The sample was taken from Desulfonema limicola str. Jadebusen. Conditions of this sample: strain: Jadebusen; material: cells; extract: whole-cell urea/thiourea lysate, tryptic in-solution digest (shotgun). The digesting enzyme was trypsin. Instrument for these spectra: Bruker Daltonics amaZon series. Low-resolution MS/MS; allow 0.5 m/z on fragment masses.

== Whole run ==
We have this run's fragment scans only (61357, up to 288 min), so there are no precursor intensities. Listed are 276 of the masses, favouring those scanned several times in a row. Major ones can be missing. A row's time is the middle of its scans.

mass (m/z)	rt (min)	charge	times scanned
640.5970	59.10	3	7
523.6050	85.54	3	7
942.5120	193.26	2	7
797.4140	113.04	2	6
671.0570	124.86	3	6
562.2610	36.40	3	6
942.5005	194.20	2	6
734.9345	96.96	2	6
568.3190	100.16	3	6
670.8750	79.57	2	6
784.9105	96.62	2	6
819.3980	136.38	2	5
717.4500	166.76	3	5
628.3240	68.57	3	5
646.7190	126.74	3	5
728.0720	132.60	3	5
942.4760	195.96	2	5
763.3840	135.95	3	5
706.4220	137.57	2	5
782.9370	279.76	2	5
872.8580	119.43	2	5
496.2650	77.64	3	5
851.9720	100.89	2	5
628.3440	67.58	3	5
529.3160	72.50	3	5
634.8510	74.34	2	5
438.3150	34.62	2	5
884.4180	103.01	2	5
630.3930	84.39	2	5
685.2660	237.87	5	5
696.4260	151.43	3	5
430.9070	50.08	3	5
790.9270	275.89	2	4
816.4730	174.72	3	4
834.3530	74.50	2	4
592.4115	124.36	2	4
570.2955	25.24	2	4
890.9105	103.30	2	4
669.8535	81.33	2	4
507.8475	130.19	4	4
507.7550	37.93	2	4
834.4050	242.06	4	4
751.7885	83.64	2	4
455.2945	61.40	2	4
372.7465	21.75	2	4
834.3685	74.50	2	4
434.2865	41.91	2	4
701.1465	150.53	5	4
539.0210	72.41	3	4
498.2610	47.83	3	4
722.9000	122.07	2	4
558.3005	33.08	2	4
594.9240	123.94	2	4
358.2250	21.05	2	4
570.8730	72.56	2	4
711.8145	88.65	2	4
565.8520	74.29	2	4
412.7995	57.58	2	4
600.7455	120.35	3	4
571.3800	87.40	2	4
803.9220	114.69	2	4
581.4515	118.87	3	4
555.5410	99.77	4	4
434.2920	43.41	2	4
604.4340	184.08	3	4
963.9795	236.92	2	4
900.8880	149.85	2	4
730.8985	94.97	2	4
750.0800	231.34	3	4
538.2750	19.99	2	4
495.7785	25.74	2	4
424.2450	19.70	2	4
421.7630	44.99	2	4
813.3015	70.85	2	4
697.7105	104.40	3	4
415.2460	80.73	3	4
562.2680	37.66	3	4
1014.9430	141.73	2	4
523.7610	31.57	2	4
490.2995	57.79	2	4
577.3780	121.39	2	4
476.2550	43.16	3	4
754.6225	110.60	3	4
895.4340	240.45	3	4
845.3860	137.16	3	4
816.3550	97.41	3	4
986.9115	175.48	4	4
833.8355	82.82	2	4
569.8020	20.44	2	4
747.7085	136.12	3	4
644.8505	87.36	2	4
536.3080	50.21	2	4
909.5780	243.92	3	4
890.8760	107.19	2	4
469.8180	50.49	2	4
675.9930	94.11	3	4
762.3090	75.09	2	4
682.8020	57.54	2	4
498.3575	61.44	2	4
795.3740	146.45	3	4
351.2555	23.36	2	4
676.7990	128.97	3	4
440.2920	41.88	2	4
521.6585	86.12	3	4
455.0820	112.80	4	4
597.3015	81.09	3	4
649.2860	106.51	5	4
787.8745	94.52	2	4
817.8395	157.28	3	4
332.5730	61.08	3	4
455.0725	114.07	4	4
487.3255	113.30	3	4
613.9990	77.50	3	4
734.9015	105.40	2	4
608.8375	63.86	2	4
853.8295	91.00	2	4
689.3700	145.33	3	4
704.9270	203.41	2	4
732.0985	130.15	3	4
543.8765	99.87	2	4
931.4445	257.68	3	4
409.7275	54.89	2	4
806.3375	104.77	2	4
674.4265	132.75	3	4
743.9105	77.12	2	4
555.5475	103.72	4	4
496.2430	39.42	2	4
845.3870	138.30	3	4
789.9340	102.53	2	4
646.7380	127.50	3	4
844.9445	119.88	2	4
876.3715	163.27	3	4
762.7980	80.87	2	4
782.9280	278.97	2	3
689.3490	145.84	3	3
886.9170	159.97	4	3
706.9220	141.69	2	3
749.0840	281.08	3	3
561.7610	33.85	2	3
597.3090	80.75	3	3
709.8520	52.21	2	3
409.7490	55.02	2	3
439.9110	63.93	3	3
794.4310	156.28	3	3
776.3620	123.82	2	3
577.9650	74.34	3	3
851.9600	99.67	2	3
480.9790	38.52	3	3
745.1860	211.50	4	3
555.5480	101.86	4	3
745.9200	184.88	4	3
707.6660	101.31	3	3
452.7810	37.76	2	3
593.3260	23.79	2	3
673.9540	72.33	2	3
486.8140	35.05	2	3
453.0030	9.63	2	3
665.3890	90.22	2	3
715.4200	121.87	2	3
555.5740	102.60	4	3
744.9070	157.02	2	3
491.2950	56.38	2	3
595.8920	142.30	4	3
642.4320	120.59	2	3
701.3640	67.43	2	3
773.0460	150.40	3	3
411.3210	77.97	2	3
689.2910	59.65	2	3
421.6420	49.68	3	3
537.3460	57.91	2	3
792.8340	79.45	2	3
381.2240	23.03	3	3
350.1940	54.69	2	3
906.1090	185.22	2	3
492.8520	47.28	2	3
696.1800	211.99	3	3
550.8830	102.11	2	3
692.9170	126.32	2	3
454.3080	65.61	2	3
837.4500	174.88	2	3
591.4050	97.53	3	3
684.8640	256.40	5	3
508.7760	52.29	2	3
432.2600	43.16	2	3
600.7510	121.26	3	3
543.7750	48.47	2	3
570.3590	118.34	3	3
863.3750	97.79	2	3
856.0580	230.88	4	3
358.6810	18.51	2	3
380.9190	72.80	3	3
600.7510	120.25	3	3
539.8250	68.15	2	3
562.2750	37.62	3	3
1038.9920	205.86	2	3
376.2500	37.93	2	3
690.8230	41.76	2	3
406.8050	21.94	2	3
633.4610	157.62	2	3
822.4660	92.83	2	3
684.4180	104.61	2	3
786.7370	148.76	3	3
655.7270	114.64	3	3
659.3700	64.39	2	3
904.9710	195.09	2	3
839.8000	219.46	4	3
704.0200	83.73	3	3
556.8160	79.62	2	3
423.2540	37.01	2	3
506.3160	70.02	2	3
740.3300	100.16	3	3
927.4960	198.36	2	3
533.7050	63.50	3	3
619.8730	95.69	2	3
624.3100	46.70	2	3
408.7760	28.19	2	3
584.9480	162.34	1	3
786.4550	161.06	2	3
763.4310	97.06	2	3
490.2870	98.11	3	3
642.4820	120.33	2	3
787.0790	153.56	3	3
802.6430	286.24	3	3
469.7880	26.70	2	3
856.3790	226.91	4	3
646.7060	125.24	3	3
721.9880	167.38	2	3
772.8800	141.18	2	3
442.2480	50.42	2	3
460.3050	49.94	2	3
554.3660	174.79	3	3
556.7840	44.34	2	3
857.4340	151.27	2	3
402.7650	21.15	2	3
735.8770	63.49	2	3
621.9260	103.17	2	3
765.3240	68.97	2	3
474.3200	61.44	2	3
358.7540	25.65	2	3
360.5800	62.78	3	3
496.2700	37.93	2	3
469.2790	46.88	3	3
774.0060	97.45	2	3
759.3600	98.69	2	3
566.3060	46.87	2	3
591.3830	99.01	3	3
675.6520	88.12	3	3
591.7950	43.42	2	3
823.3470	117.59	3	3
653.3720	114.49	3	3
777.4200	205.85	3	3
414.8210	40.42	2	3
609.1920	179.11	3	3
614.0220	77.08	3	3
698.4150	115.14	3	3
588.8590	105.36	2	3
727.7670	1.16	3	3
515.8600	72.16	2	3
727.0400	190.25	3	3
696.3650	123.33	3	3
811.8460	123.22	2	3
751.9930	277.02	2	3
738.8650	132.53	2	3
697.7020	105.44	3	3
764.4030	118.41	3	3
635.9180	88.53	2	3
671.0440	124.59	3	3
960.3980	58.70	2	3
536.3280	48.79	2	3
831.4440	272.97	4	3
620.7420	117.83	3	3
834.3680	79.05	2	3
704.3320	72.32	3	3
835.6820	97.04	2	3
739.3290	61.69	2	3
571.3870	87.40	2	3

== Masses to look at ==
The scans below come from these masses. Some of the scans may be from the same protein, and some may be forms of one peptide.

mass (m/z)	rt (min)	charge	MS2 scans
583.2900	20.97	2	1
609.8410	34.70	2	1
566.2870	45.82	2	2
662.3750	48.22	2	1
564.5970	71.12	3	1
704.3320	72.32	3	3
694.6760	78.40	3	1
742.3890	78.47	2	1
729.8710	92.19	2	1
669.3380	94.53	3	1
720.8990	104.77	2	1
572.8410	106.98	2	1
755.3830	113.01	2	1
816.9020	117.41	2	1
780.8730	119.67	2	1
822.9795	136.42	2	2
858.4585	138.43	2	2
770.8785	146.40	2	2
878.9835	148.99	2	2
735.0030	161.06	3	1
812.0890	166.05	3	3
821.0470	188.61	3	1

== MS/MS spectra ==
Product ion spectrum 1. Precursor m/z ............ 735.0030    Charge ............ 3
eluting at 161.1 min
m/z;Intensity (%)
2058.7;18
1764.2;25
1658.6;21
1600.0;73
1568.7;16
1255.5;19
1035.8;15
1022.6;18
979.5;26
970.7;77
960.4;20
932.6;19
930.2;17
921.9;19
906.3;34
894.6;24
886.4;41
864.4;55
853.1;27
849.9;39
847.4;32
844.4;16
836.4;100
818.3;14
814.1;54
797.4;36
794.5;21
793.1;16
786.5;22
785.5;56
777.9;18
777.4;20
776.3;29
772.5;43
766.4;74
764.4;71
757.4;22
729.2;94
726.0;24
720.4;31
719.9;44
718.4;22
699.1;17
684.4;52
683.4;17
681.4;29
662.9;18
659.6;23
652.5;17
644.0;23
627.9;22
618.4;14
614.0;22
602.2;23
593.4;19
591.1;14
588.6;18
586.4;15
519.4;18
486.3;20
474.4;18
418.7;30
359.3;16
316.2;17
Likeliest peptide: VYELFTEGEWIAMC[+57.0215]DDPK - fairly high, 90%
Protein: Acyl-CoA dehydrogenase (acdA4, A0A975BB68)
Interpreted peaks:
y3	359.3
y4	474.4
y7	836.4
y7^2	418.7
y12^2	726.0
y14^2	849.9
y15^2	906.3
y16^2	970.7
b10^2	627.9
b11^2	684.4
b12^2	719.9
b13^2	785.5
y7-18	818.3
b7-18	864.4
b5 or y11-18^2	652.5
y13^2 or b13-18^2	776.3
prec-18^3	729.2

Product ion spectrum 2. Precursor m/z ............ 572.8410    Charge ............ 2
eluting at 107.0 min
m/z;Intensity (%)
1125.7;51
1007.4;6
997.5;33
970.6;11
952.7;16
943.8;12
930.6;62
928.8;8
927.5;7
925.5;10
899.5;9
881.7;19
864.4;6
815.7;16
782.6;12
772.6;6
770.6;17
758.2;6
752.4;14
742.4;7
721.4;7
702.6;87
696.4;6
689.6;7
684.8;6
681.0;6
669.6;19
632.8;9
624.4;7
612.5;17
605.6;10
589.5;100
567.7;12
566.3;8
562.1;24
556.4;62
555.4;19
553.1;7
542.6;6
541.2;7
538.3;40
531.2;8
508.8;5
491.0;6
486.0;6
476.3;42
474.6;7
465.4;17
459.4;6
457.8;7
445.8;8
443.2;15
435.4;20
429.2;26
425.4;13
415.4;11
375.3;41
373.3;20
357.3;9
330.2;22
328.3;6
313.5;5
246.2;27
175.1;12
Likeliest peptide: TIDLIITEAR - high, 99%
Protein: Acyl-CoA dehydrogenase (acdA4, A0A975BB68)
Interpreted peaks:
y2	246.2
y3	375.3
y4	476.3
y5	589.5
y6	702.6
y7	815.7
y8	930.6
b3	330.2
b4	443.2
b5	556.4
b6	669.6
b7	770.6
b8	899.5
b9	970.6
y3-18	357.3
y4-17	459.4
b4-18	425.4
b8-18	881.7
b9-18	952.7
a4	415.4

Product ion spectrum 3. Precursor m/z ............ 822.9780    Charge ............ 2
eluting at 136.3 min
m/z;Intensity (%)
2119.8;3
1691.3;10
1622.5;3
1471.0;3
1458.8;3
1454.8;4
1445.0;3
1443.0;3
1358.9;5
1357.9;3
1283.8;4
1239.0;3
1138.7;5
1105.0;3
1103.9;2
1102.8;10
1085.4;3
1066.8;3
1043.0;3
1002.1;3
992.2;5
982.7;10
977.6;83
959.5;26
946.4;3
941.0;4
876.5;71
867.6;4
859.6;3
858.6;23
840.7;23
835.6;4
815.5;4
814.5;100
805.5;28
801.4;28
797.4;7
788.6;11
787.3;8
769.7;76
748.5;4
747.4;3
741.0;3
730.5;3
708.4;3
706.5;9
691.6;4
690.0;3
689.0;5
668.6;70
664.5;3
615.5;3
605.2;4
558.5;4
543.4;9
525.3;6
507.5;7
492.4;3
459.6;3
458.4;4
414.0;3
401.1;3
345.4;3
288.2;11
Likeliest peptide: ALQTEYVATPLGIIR - high, 99%
Protein: Amino acid ABC transporter, substrate-binding protein (dnl_54780, A0A975GIZ1)
Interpreted peaks:
y2	288.2
y4	458.4
y6	668.6
y7	769.7
y8	840.7
y10	1102.8
b5	543.4
b6	706.5
b7	805.5
b8	876.5
b9	977.6
b13	1357.9
b14	1471.0
b5-18	525.3
b7-17	788.6
b8-18	858.6
b9-18	959.5
y10 iso1	1103.9

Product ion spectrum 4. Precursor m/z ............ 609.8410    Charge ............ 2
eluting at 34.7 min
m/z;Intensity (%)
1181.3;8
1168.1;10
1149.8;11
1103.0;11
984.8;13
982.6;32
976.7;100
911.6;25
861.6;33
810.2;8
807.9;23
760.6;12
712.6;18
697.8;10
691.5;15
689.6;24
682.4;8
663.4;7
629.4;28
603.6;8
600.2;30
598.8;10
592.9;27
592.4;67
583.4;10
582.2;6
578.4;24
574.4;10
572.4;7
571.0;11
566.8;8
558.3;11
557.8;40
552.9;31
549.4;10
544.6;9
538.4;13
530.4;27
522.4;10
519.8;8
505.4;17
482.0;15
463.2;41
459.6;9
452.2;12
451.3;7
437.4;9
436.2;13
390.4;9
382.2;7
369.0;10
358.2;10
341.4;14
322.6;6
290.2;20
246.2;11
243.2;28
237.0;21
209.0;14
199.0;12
Likeliest peptide: NKDTAALTGTVK - high, 99%
Protein: Cell adhesion related domain (CARDB)-containing protein (dnl_01830, A0A975B394)
Interpreted peaks:
y2	246.2
y5	505.4
y7	689.6
y8	760.6
y9	861.6
y10	976.7
y11^2	552.9
b2	243.2
b3	358.2
b5	530.4
b6-18	583.4

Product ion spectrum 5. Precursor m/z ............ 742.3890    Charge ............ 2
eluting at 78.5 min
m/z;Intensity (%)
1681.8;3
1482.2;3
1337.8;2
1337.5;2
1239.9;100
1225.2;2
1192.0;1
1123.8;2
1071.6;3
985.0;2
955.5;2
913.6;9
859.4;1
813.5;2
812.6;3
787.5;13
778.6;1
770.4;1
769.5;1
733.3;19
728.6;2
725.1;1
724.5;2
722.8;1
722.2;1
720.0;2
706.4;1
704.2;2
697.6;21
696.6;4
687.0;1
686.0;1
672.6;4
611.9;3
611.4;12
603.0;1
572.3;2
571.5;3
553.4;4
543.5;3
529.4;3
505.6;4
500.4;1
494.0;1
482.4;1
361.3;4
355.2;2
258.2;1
Likeliest peptide: IMPASATDPAPATLK - high, 99%
Protein: Cell adhesion related domain (CARDB)-containing protein (dnl_01830, A0A975B394)
Interpreted peaks:
y3	361.3
y5	529.4
y7	697.6
y8	812.6
y9	913.6
y11	1071.6
y13	1239.9
b6	571.5
b7	672.6
b8	787.5
b10	955.5
b12	1123.8
b14	1337.8
y13-18^2	611.4
b6-18	553.4
b8-18	769.5
a6	543.5
prec-18^2	733.3
y8 iso1	813.5

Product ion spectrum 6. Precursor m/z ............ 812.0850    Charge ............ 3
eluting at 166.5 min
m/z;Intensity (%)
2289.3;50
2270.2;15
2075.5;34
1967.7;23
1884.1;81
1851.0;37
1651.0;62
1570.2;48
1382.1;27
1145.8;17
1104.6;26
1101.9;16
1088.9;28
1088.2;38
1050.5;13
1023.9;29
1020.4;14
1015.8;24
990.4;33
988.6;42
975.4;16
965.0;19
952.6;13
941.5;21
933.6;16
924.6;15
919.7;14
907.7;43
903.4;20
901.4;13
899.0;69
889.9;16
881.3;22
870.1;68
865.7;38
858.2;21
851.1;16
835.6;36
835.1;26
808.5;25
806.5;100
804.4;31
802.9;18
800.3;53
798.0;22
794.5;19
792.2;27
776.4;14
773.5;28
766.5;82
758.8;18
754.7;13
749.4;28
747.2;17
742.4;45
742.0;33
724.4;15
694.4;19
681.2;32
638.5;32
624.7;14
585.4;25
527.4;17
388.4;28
Likeliest peptide: NLLQDLLDNKVDTSVQSYQLK - fairly high, 90%
Protein: Ferritin-like domain-containing protein (dnl_45100, A0A975BBA7)
Interpreted peaks:
y3	388.4
y5	638.5
y6	766.5
y7	865.7
y8	952.6
y9^2	527.4
y16	1851.0
b13^2	742.0
b15^2	835.1
b16^2	899.0
b17	1884.1
b18^2	1023.9
b19^2	1088.2
y6-17	749.4
b17-18^2	933.6
b20-18	2270.2
prec-18^3	806.5

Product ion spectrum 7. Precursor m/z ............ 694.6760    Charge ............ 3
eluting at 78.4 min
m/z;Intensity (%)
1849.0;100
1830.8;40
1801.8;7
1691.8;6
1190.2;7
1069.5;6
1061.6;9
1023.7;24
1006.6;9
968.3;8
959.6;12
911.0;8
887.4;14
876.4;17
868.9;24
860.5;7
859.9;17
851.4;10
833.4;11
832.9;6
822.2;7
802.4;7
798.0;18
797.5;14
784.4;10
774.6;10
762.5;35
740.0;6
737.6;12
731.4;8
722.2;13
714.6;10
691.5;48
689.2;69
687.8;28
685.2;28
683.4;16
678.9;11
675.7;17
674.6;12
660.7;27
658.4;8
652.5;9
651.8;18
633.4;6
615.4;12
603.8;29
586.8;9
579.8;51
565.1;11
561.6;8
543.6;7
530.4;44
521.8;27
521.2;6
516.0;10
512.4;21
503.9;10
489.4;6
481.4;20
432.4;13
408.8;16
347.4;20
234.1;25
Likeliest peptide: TGSHTYNAQVFNASDAAISK - high, 99%
Protein: Cell adhesion related domain (CARDB)-containing protein (dnl_01830, A0A975B394)
Interpreted peaks:
y2	234.1
y3	347.4
y5	489.4
y7	691.5
y8	762.5
y9	876.4
y10	1023.7
y10^2	512.4
b10^2	530.4
b11^2	603.8
b14^2	740.0
b15^2	797.5
b16^2	832.9
b18	1849.0
y10-17	1006.6
b10-18^2	521.2
b12-18^2	651.8
b19-18^2	959.6

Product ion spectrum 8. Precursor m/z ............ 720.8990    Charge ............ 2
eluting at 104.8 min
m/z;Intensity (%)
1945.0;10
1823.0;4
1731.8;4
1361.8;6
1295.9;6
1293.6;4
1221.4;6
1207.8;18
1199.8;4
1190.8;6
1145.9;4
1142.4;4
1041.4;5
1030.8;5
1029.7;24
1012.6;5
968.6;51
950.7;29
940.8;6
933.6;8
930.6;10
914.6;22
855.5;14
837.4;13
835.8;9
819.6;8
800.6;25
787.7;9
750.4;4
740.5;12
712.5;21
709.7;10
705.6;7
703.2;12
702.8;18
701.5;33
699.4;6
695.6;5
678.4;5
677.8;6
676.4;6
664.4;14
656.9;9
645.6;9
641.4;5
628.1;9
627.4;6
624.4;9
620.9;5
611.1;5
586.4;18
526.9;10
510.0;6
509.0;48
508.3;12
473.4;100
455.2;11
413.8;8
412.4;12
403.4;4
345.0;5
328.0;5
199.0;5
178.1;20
Likeliest peptide: AGIGLDNVDIPAASK - high, 99%
Protein: D-3-phosphoglycerate dehydrogenase (serA1, A0A975B6E4)
Interpreted peaks:
y5	473.4
y6	586.4
y7	701.5
y8	800.6
y9	914.6
y10	1029.7
y12	1199.8
y13^2	656.9
b5	412.4
b7	641.4
b8	740.5
b9	855.5
b10	968.6
b13	1207.8
y10-17	1012.6
y13-17	1295.9
y14-18^2	676.4
b7-17	624.4
b9-18	837.4
b10-18	950.7
b13-17	1190.8
y10 iso1	1030.8

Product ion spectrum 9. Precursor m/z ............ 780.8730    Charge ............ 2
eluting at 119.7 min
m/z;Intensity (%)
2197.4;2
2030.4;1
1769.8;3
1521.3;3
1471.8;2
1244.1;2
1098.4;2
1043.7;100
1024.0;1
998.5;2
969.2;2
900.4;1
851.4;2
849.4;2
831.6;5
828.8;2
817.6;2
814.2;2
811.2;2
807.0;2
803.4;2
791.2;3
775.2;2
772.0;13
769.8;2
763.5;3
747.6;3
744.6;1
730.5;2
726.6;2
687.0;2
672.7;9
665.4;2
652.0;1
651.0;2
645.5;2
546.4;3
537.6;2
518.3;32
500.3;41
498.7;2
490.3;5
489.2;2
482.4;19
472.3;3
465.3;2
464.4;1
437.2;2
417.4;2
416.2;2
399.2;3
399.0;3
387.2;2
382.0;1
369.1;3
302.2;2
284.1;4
Likeliest peptide: TDTSIPDSVVEELR - high, 99%
Protein: D-3-phosphoglycerate dehydrogenase (serA1, A0A975B6E4)
Interpreted peaks:
y3	417.4
y4	546.4
y5	645.5
y6	744.6
y7	831.6
y9	1043.7
y12^2	672.7
b5	518.3
y3-18	399.2
b4-18	387.2
b5-18	500.3
b10-17	998.5
a5	490.3
prec-18^2	772.0

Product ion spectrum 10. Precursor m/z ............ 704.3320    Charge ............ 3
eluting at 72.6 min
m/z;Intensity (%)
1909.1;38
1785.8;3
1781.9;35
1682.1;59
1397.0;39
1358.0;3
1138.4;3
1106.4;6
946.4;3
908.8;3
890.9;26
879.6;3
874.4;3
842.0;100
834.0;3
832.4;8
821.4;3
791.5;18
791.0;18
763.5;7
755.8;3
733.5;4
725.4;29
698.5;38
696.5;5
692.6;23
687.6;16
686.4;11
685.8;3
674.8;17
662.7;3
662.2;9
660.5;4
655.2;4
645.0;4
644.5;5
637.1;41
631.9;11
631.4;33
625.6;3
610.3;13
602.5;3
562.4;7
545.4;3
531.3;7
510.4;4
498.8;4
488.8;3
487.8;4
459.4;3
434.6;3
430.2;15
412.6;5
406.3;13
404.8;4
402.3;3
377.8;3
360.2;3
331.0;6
Likeliest peptide: SDQVTMTEMNYGPDRPAAK - high, 99%
Protein: Pyruvate carboxylase subunit B, PycB-like (dnl_16480, A0A975GFN9)
Interpreted peaks:
y7^2	377.8
y8^2	406.3
y9^2	487.8
y11^2	610.3
y12^2	674.8
y13^2	725.4
y14^2	791.0
y15	1682.1
y16^2	890.9
y17	1909.1
y17^3	637.1
b4	430.2
b5	531.3
b6	662.2
b7	763.5
y15-18^2	832.4
y17-18^3	631.4
b6-18	644.5
b8-18	874.4
a4	402.3
prec-18^3	698.5

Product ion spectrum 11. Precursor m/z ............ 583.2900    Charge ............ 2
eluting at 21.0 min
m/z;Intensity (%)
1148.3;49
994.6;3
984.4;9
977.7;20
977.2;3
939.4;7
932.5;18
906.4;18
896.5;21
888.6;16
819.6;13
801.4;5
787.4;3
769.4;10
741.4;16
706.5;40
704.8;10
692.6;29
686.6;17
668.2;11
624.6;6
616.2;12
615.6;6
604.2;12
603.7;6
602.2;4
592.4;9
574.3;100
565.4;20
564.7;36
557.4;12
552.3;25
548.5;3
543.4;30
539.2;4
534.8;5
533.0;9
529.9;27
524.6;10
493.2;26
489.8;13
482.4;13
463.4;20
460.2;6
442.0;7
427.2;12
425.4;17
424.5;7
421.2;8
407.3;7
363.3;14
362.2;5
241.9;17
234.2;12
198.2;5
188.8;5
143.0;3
Likeliest peptide: TSASLNETQSK - high, 99%
Protein: Uncharacterized protein (dnl_04450, A0A975B3R0)
Interpreted peaks:
y2	234.2
y3	362.2
y4	463.4
y5	592.4
y6	706.5
y7	819.6
y8	906.4
y9	977.7
y10^2	533.0
b5	460.2
b9	932.5
y7-18	801.4
y8-18	888.6
b6-17	557.4
b8-17	787.4

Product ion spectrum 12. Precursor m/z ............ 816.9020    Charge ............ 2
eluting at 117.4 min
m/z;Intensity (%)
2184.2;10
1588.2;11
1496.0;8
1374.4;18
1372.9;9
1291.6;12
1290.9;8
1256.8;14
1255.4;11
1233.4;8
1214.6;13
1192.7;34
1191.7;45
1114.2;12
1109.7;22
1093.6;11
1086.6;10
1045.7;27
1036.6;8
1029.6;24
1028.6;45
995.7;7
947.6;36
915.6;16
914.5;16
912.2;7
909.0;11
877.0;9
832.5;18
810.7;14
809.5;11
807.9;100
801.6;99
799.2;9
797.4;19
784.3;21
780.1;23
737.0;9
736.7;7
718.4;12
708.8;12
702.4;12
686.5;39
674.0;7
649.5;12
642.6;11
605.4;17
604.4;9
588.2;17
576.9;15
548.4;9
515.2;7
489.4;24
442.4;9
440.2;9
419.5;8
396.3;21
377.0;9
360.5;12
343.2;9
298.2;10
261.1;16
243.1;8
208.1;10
Likeliest peptide: LGGDVYNLDYYVNK - high, 99%
Protein: Pyruvate carboxylase subunit B, PycB-like (dnl_16480, A0A975GFN9)
Interpreted peaks:
y2	261.1
y3	360.5
y5	686.5
y6	801.6
y7	914.5
y8	1028.6
y8^2	515.2
y9	1191.7
y10	1290.9
b4	343.2
b5	442.4
b6	605.4
b8	832.5
b9	947.6
b12	1372.9
y6-17	784.3
b7-17	702.4
b10-17	1093.6
prec-18^2	807.9
y8 iso1	1029.6
y9 iso1	1192.7

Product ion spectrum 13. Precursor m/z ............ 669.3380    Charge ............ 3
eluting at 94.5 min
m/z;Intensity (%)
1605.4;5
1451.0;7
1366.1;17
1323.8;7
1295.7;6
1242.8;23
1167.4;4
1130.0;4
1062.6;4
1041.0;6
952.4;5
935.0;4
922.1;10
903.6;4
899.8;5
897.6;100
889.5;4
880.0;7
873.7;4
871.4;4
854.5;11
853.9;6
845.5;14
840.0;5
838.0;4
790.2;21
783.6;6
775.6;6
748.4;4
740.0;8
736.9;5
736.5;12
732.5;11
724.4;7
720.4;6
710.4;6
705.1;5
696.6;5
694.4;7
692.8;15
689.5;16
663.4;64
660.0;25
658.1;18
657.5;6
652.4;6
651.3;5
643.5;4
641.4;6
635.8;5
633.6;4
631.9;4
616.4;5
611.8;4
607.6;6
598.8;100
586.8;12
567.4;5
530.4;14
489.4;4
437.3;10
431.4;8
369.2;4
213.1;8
Likeliest peptide: LVSQDVHVVVGHIC[+57.0215]SGATK - high, 99%
Protein: Amino acid ABC transporter, substrate-binding protein (dnl_54780, A0A975GIZ1)
Interpreted peaks:
y7	736.5
y8^2	437.3
y14^2	732.5
y15^2	790.2
y16^2	853.9
y17^2	897.6
y17^3	598.8
b2	213.1
b9^2	489.4
b11^2	567.4
b12^2	635.8
b13^2	692.8
b17^2	880.0
prec-18^3	663.4

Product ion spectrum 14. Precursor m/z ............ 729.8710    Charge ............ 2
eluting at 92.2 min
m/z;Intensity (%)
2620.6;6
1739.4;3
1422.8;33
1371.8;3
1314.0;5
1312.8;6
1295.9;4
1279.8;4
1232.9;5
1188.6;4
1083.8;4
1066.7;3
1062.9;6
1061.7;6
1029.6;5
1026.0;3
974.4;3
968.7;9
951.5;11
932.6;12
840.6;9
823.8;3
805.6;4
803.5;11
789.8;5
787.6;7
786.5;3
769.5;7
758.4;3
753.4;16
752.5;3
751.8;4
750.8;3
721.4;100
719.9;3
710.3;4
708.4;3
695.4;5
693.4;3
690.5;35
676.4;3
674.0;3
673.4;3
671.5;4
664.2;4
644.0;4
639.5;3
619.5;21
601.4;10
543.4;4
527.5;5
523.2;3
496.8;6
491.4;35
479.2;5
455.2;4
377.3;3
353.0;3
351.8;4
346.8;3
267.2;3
Likeliest peptide: INGLEELAQDTQK - high, 99%
Protein: Acyl-CoA dehydrogenase (acdA4, A0A975BB68)
Interpreted peaks:
y4	491.4
y5	619.5
y6	690.5
y7	803.5
y8	932.6
y9	1061.7
b5	527.5
b7	769.5
b8	840.6
b9	968.7
b10	1083.8
b12	1312.8
y5-18	601.4
y7-17	786.5
b3-18	267.2
b6-17	639.5
b7-17	752.5
b9-17	951.5
b10-17	1066.7
b12-17	1295.9
b12 iso1	1314.0

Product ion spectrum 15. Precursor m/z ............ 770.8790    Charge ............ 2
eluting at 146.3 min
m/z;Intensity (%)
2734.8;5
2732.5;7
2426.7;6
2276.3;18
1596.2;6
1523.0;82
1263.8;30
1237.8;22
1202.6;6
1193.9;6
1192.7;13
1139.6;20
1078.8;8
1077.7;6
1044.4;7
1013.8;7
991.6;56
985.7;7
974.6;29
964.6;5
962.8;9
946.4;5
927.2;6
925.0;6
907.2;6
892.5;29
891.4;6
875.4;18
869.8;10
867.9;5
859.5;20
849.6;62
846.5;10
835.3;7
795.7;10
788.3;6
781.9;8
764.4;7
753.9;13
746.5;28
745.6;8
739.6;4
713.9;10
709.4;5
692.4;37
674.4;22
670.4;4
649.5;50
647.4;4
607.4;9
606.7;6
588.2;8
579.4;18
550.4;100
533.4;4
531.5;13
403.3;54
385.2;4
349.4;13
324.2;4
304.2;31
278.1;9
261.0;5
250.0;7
Likeliest peptide: NYADDLAEVFVER - high, 99%
Protein: Pyruvate carboxylase subunit B, PycB-like (dnl_16480, A0A975GFN9)
Interpreted peaks:
y2	304.2
y3	403.3
y4	550.4
y5	649.5
y7	849.6
y8	962.8
y9	1077.7
y10	1192.7
y11	1263.8
y12^2	713.9
b2	278.1
b3	349.4
b5	579.4
b6	692.4
b8	892.5
b9	991.6
b11	1237.8
y3-18	385.2
y4-17	533.4
b2-17	261.0
b6-18	674.4
b7-18	745.6
b7-17	746.5
b8-17	875.4
b9-17	974.6

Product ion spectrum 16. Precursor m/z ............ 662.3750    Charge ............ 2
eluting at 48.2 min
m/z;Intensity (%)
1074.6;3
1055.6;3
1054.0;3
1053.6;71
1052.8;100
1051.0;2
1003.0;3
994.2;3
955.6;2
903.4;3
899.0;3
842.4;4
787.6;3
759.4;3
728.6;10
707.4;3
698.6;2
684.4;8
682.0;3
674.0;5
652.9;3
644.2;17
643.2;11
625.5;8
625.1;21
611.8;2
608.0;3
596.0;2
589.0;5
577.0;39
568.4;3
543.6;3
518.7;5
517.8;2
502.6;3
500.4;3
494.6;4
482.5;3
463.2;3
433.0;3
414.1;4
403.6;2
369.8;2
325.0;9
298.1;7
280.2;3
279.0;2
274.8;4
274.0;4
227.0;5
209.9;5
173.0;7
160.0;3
Likeliest peptide: TAVPINPEVQKK - high, 99%
Protein: Pyruvate carboxylase subunit B, PycB-like (dnl_16480, A0A975GFN9)
Interpreted peaks:
y6	728.6
y7	842.4
y8	955.6
y9	1052.8
y11^2	611.8
b2	173.0
b9-18	903.4
y9 iso1	1053.6

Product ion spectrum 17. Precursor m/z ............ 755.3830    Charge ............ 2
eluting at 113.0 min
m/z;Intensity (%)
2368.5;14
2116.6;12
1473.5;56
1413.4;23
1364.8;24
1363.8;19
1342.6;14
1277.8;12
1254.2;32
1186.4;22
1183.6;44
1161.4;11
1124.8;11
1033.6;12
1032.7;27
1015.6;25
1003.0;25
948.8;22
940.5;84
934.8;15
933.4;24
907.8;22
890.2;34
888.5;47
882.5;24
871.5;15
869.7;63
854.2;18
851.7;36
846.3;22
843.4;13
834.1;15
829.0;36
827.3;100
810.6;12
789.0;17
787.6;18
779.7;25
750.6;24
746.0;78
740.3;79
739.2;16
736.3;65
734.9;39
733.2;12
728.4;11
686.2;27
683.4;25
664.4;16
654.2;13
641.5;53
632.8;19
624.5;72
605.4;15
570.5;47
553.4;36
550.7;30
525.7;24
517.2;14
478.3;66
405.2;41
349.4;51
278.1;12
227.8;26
Likeliest peptide: GGIVNEADLYEAMK - high, 99%
Protein: D-3-phosphoglycerate dehydrogenase (serA1, A0A975B6E4)
Interpreted peaks:
y2	278.1
y3	349.4
y4	478.3
y7	869.7
y8	940.5
y10	1183.6
b6	570.5
b10	1032.7
b13	1363.8
b6-17	553.4
b10-17	1015.6
b7-17 or y5-17	624.5
y5 or b7	641.5
prec-18^2	746.0
b10 iso1	1033.6

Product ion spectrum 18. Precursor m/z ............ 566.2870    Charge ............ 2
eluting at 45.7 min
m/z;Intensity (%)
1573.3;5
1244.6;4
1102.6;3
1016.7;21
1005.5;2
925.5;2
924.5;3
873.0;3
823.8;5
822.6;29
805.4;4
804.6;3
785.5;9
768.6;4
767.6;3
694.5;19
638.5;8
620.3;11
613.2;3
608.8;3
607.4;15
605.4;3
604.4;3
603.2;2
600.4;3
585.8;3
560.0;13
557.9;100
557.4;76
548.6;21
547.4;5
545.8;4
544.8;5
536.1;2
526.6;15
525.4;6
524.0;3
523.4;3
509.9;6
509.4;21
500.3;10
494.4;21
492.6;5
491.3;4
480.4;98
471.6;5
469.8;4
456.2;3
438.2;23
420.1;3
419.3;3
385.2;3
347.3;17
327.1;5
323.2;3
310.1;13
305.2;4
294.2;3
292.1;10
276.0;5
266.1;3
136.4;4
Likeliest peptide: DGHQSLFATR - high, 99%
Protein: Pyruvate carboxylase subunit B, PycB-like (dnl_16480, A0A975GFN9)
Interpreted peaks:
y3	347.3
y4	494.4
y5	607.4
y6	694.5
y7	822.6
y8^2	480.4
y9	1016.7
b3	310.1
b4	438.2
b5	525.4
b6	638.5
b7	785.5
y7-18	804.6
y7-17	805.4
b3-18	292.1
b6-18	620.3
prec-18^2	557.4

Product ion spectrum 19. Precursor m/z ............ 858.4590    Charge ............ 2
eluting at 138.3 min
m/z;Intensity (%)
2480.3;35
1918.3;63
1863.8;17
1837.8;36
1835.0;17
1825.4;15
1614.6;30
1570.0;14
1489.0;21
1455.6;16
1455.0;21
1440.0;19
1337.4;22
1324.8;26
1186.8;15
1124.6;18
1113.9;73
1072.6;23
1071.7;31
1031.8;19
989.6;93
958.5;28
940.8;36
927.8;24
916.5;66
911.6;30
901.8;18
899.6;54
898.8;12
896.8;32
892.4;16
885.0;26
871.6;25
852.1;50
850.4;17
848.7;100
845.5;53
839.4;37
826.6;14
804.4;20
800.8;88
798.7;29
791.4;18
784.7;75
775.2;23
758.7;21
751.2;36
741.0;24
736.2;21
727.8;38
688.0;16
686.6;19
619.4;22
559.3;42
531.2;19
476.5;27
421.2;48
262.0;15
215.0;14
Likeliest peptide: DVTLTDISANPITLDK - high, 99%
Protein: Cohesin domain-containing protein (dnl_46010, A0A975GIR9)
Interpreted peaks:
y2	262.0
y4	476.5
y6	686.6
y8	871.6
y9	958.5
y10	1071.7
y11	1186.8
b2	215.0
b7	758.7
b8	845.5
b9	916.5
b14	1455.0
b15	1570.0
b13-17	1324.8
y7 or y15^2	800.8
prec-17^2	850.4
y10 iso1	1072.6

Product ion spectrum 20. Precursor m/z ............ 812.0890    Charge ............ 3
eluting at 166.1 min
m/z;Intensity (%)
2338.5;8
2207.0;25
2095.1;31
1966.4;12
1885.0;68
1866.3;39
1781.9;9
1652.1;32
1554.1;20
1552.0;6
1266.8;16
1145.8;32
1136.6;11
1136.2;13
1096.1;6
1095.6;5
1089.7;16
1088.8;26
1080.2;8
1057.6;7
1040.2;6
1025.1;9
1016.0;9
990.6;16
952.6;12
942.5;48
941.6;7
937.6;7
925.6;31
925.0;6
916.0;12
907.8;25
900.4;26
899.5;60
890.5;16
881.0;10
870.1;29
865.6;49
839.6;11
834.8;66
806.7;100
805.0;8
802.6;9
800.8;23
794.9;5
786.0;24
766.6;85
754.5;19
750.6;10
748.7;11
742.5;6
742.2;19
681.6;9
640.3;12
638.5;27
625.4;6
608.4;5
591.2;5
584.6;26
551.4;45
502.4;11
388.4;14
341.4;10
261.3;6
Same precursor as scan 6 and at about the same time. The peaks in common include that scan's b13^2, b15^2, y3, y5, y6, y7 and y8.
Likeliest peptide: NLLQDLLDNKVDTSVQSYQLK - high, 99%
Protein: Ferritin-like domain-containing protein (dnl_45100, A0A975BBA7)
Interpreted peaks:
y3	388.4
y4	551.4
y5	638.5
y6	766.6
y7	865.6
y8	952.6
b3	341.4
b8	925.6
b10^2	584.6
b11	1266.8
b13^2	742.2
b15^2	834.8
b17^2	942.5
b14-18	1552.0

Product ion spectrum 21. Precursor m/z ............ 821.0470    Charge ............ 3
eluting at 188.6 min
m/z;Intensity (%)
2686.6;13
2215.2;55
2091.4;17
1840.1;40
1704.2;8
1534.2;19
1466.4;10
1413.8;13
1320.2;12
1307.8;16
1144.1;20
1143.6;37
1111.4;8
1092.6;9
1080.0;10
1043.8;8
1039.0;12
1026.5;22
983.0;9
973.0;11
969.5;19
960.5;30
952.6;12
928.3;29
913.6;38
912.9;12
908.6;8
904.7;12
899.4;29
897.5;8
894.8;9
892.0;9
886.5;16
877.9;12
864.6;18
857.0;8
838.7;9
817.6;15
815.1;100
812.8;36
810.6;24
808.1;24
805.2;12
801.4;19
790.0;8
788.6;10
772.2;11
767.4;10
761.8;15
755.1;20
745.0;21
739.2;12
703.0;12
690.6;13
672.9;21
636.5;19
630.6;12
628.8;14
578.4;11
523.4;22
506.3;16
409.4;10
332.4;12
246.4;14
Likeliest peptide: LDVGMQALGC[+57.0215]ASASFMNALNYAR via the M+1 peak - low, 55% or LDVGMQ[+0.9840]ALGC[+57.0215]ASASFMNALNYAR - very low, 30% or other - very low, 15%
A deamidated peptide is hard to tell from a heavier isotope of the unmodified one.
Protein: Acyl-CoA dehydrogenase (acdA4, A0A975BB68)
Interpreted peaks, taking the likeliest candidate:
y2	246.4
y3	409.4
y4	523.4
y5	636.5
y8	952.6
y14^2	788.6
y17^2	908.6
y18^2	973.0
b15^2	755.1
b18^2	912.9
b19^2	969.5
b20^2	1026.5
b21	2215.2
b22^2	1143.6
y4-17	506.3
y6-17	690.6
y15-18^2	808.1
y16-18^2	864.6
b8-18	810.6
b19-18^2	960.5
prec-18^3	815.1

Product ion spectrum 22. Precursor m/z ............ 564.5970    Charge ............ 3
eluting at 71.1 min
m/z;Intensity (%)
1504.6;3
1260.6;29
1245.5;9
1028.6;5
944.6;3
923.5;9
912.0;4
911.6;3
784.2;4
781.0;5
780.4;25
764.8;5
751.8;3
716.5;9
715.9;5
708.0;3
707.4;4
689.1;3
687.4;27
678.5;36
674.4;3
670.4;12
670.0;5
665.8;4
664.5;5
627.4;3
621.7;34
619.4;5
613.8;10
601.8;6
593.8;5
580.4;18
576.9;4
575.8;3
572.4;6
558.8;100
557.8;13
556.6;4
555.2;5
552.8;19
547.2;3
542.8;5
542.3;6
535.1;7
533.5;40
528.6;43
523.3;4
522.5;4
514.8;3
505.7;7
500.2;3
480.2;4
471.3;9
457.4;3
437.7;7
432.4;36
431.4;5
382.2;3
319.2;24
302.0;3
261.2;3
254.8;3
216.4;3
Likeliest peptide: MGIHGSPTC[+57.0215]SMTLGSR - high, 98%
Protein: Acyl-CoA dehydrogenase (acdA4, A0A975BB68)
Interpreted peaks:
y3	319.2
y4	432.4
y5	533.5
y6	664.5
y8	911.6
y12^2	627.4
y15^2	781.0
b9^2	471.3
b10	1028.6
b10^2	514.8
b11^2	580.4
b12	1260.6
b14^2	715.9
b9-18	923.5
b12-18^2	621.7
b13-18^2	678.5
prec-18^3	558.8

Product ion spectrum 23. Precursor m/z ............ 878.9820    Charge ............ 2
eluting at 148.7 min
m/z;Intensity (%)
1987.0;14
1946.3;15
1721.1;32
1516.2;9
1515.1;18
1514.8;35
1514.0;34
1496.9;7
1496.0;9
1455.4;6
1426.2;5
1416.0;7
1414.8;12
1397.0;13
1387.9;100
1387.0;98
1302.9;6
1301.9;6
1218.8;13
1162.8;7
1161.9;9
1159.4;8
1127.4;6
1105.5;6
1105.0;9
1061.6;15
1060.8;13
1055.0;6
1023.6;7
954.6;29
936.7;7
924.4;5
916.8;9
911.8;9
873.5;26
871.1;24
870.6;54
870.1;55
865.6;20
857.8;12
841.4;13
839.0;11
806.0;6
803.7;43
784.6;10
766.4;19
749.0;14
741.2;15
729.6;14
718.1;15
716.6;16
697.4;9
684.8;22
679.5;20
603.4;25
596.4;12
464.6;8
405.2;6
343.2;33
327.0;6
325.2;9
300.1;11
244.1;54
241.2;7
Likeliest peptide: IEGAPAGTSGISLFLVPK - high, 99%
Protein: Acyl-CoA dehydrogenase (acdA4, A0A975BB68)
Interpreted peaks:
y2	244.1
y3	343.2
y5	603.4
y6	716.6
y7	803.7
y8	916.8
y10	1060.8
y11	1161.9
y12	1218.8
y14	1387.0
y15^2	729.6
y16	1514.8
b3	300.1
b7	596.4
b8	697.4
b9	784.6
b10	841.4
b11	954.6
b14	1301.9
b15	1414.8
b16	1514.0
y3-18	325.2
b8-18	679.5
b9-18	766.4
b11-18	936.7
b12-18	1023.6
b15-18	1397.0
b16-18	1496.0
prec-18^2	870.1
y11 iso1	1162.8
b14 iso1	1302.9
y14 iso1	1387.9

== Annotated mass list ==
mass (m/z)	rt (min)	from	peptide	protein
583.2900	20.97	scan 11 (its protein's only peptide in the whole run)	TSASLNETQSK	Uncharacterized protein (A0A975B3R0) (rests on one peptide)
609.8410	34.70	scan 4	NKDTAALTGTVK	Cell adhesion related domain (CARDB)-containing protein (A0A975B394)
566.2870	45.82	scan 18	DGHQSLFATR	Pyruvate carboxylase subunit B, PycB-like (A0A975GFN9)
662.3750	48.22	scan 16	TAVPINPEVQKK	Pyruvate carboxylase subunit B, PycB-like (A0A975GFN9)
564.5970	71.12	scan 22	MGIHGSPTC[+57.0215]SMTLGSR	acdA4
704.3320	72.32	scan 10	SDQVTMTEMNYGPDRPAAK	Pyruvate carboxylase subunit B, PycB-like (A0A975GFN9)
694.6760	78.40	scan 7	TGSHTYNAQVFNASDAAISK	Cell adhesion related domain (CARDB)-containing protein (A0A975B394)
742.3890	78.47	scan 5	IMPASATDPAPATLK	Cell adhesion related domain (CARDB)-containing protein (A0A975B394)
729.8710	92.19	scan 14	INGLEELAQDTQK	acdA4
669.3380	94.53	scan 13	LVSQDVHVVVGHIC[+57.0215]SGATK	Amino acid ABC transporter, substrate-binding protein (A0A975GIZ1)
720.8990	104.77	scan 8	AGIGLDNVDIPAASK	serA1
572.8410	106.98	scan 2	TIDLIITEAR	acdA4
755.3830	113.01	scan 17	GGIVNEADLYEAMK	serA1
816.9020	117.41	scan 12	LGGDVYNLDYYVNK	Pyruvate carboxylase subunit B, PycB-like (A0A975GFN9)
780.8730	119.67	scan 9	TDTSIPDSVVEELR	serA1
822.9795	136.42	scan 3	ALQTEYVATPLGIIR	Amino acid ABC transporter, substrate-binding protein (A0A975GIZ1)
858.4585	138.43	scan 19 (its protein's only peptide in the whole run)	DVTLTDISANPITLDK	Cohesin domain-containing protein (A0A975GIR9) (rests on one peptide)
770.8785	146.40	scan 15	NYADDLAEVFVER	Pyruvate carboxylase subunit B, PycB-like (A0A975GFN9)
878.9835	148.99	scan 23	IEGAPAGTSGISLFLVPK	acdA4
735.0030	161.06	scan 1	VYELFTEGEWIAMC[+57.0215]DDPK	acdA4
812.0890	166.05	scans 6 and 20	NLLQDLLDNKVDTSVQSYQLK	Ferritin-like domain-containing protein (A0A975BBA7)
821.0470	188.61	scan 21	LDVGMQALGC[+57.0215]ASASFMNALNYAR via the M+1 peak (uncertain)	acdA4

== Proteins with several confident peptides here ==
- Scans 1, 2, 14, 21, 22 and 23: 6 peptides of Acyl-CoA dehydrogenase (acdA4, A0A975BB68). These scans cover residues 37-46, 81-98, 216-233, 257-272, 299-321 and 482-494 of its 604 residues.
- Scans 3 and 13: 2 peptides of Amino acid ABC transporter, substrate-binding protein (dnl_54780, A0A975GIZ1). These scans cover residues 96-114 and 339-353 of its 379 residues.
- Scans 4, 5 and 7: 3 peptides of Cell adhesion related domain (CARDB)-containing protein (dnl_01830, A0A975B394). These scans cover residues 352-366, 371-382 and 416-435 of its 445 residues.
- Scans 8, 9 and 17: 3 peptides of D-3-phosphoglycerate dehydrogenase (serA1, A0A975B6E4). These scans cover residues 71-85, 232-245 and 500-513 of its 526 residues.
- Scans 10, 12, 15, 16 and 18: 5 peptides of Pyruvate carboxylase subunit B, PycB-like (dnl_16480, A0A975GFN9). These scans cover residues 2-20, 32-41, 111-123, 171-184 and 407-418 of its 671 residues.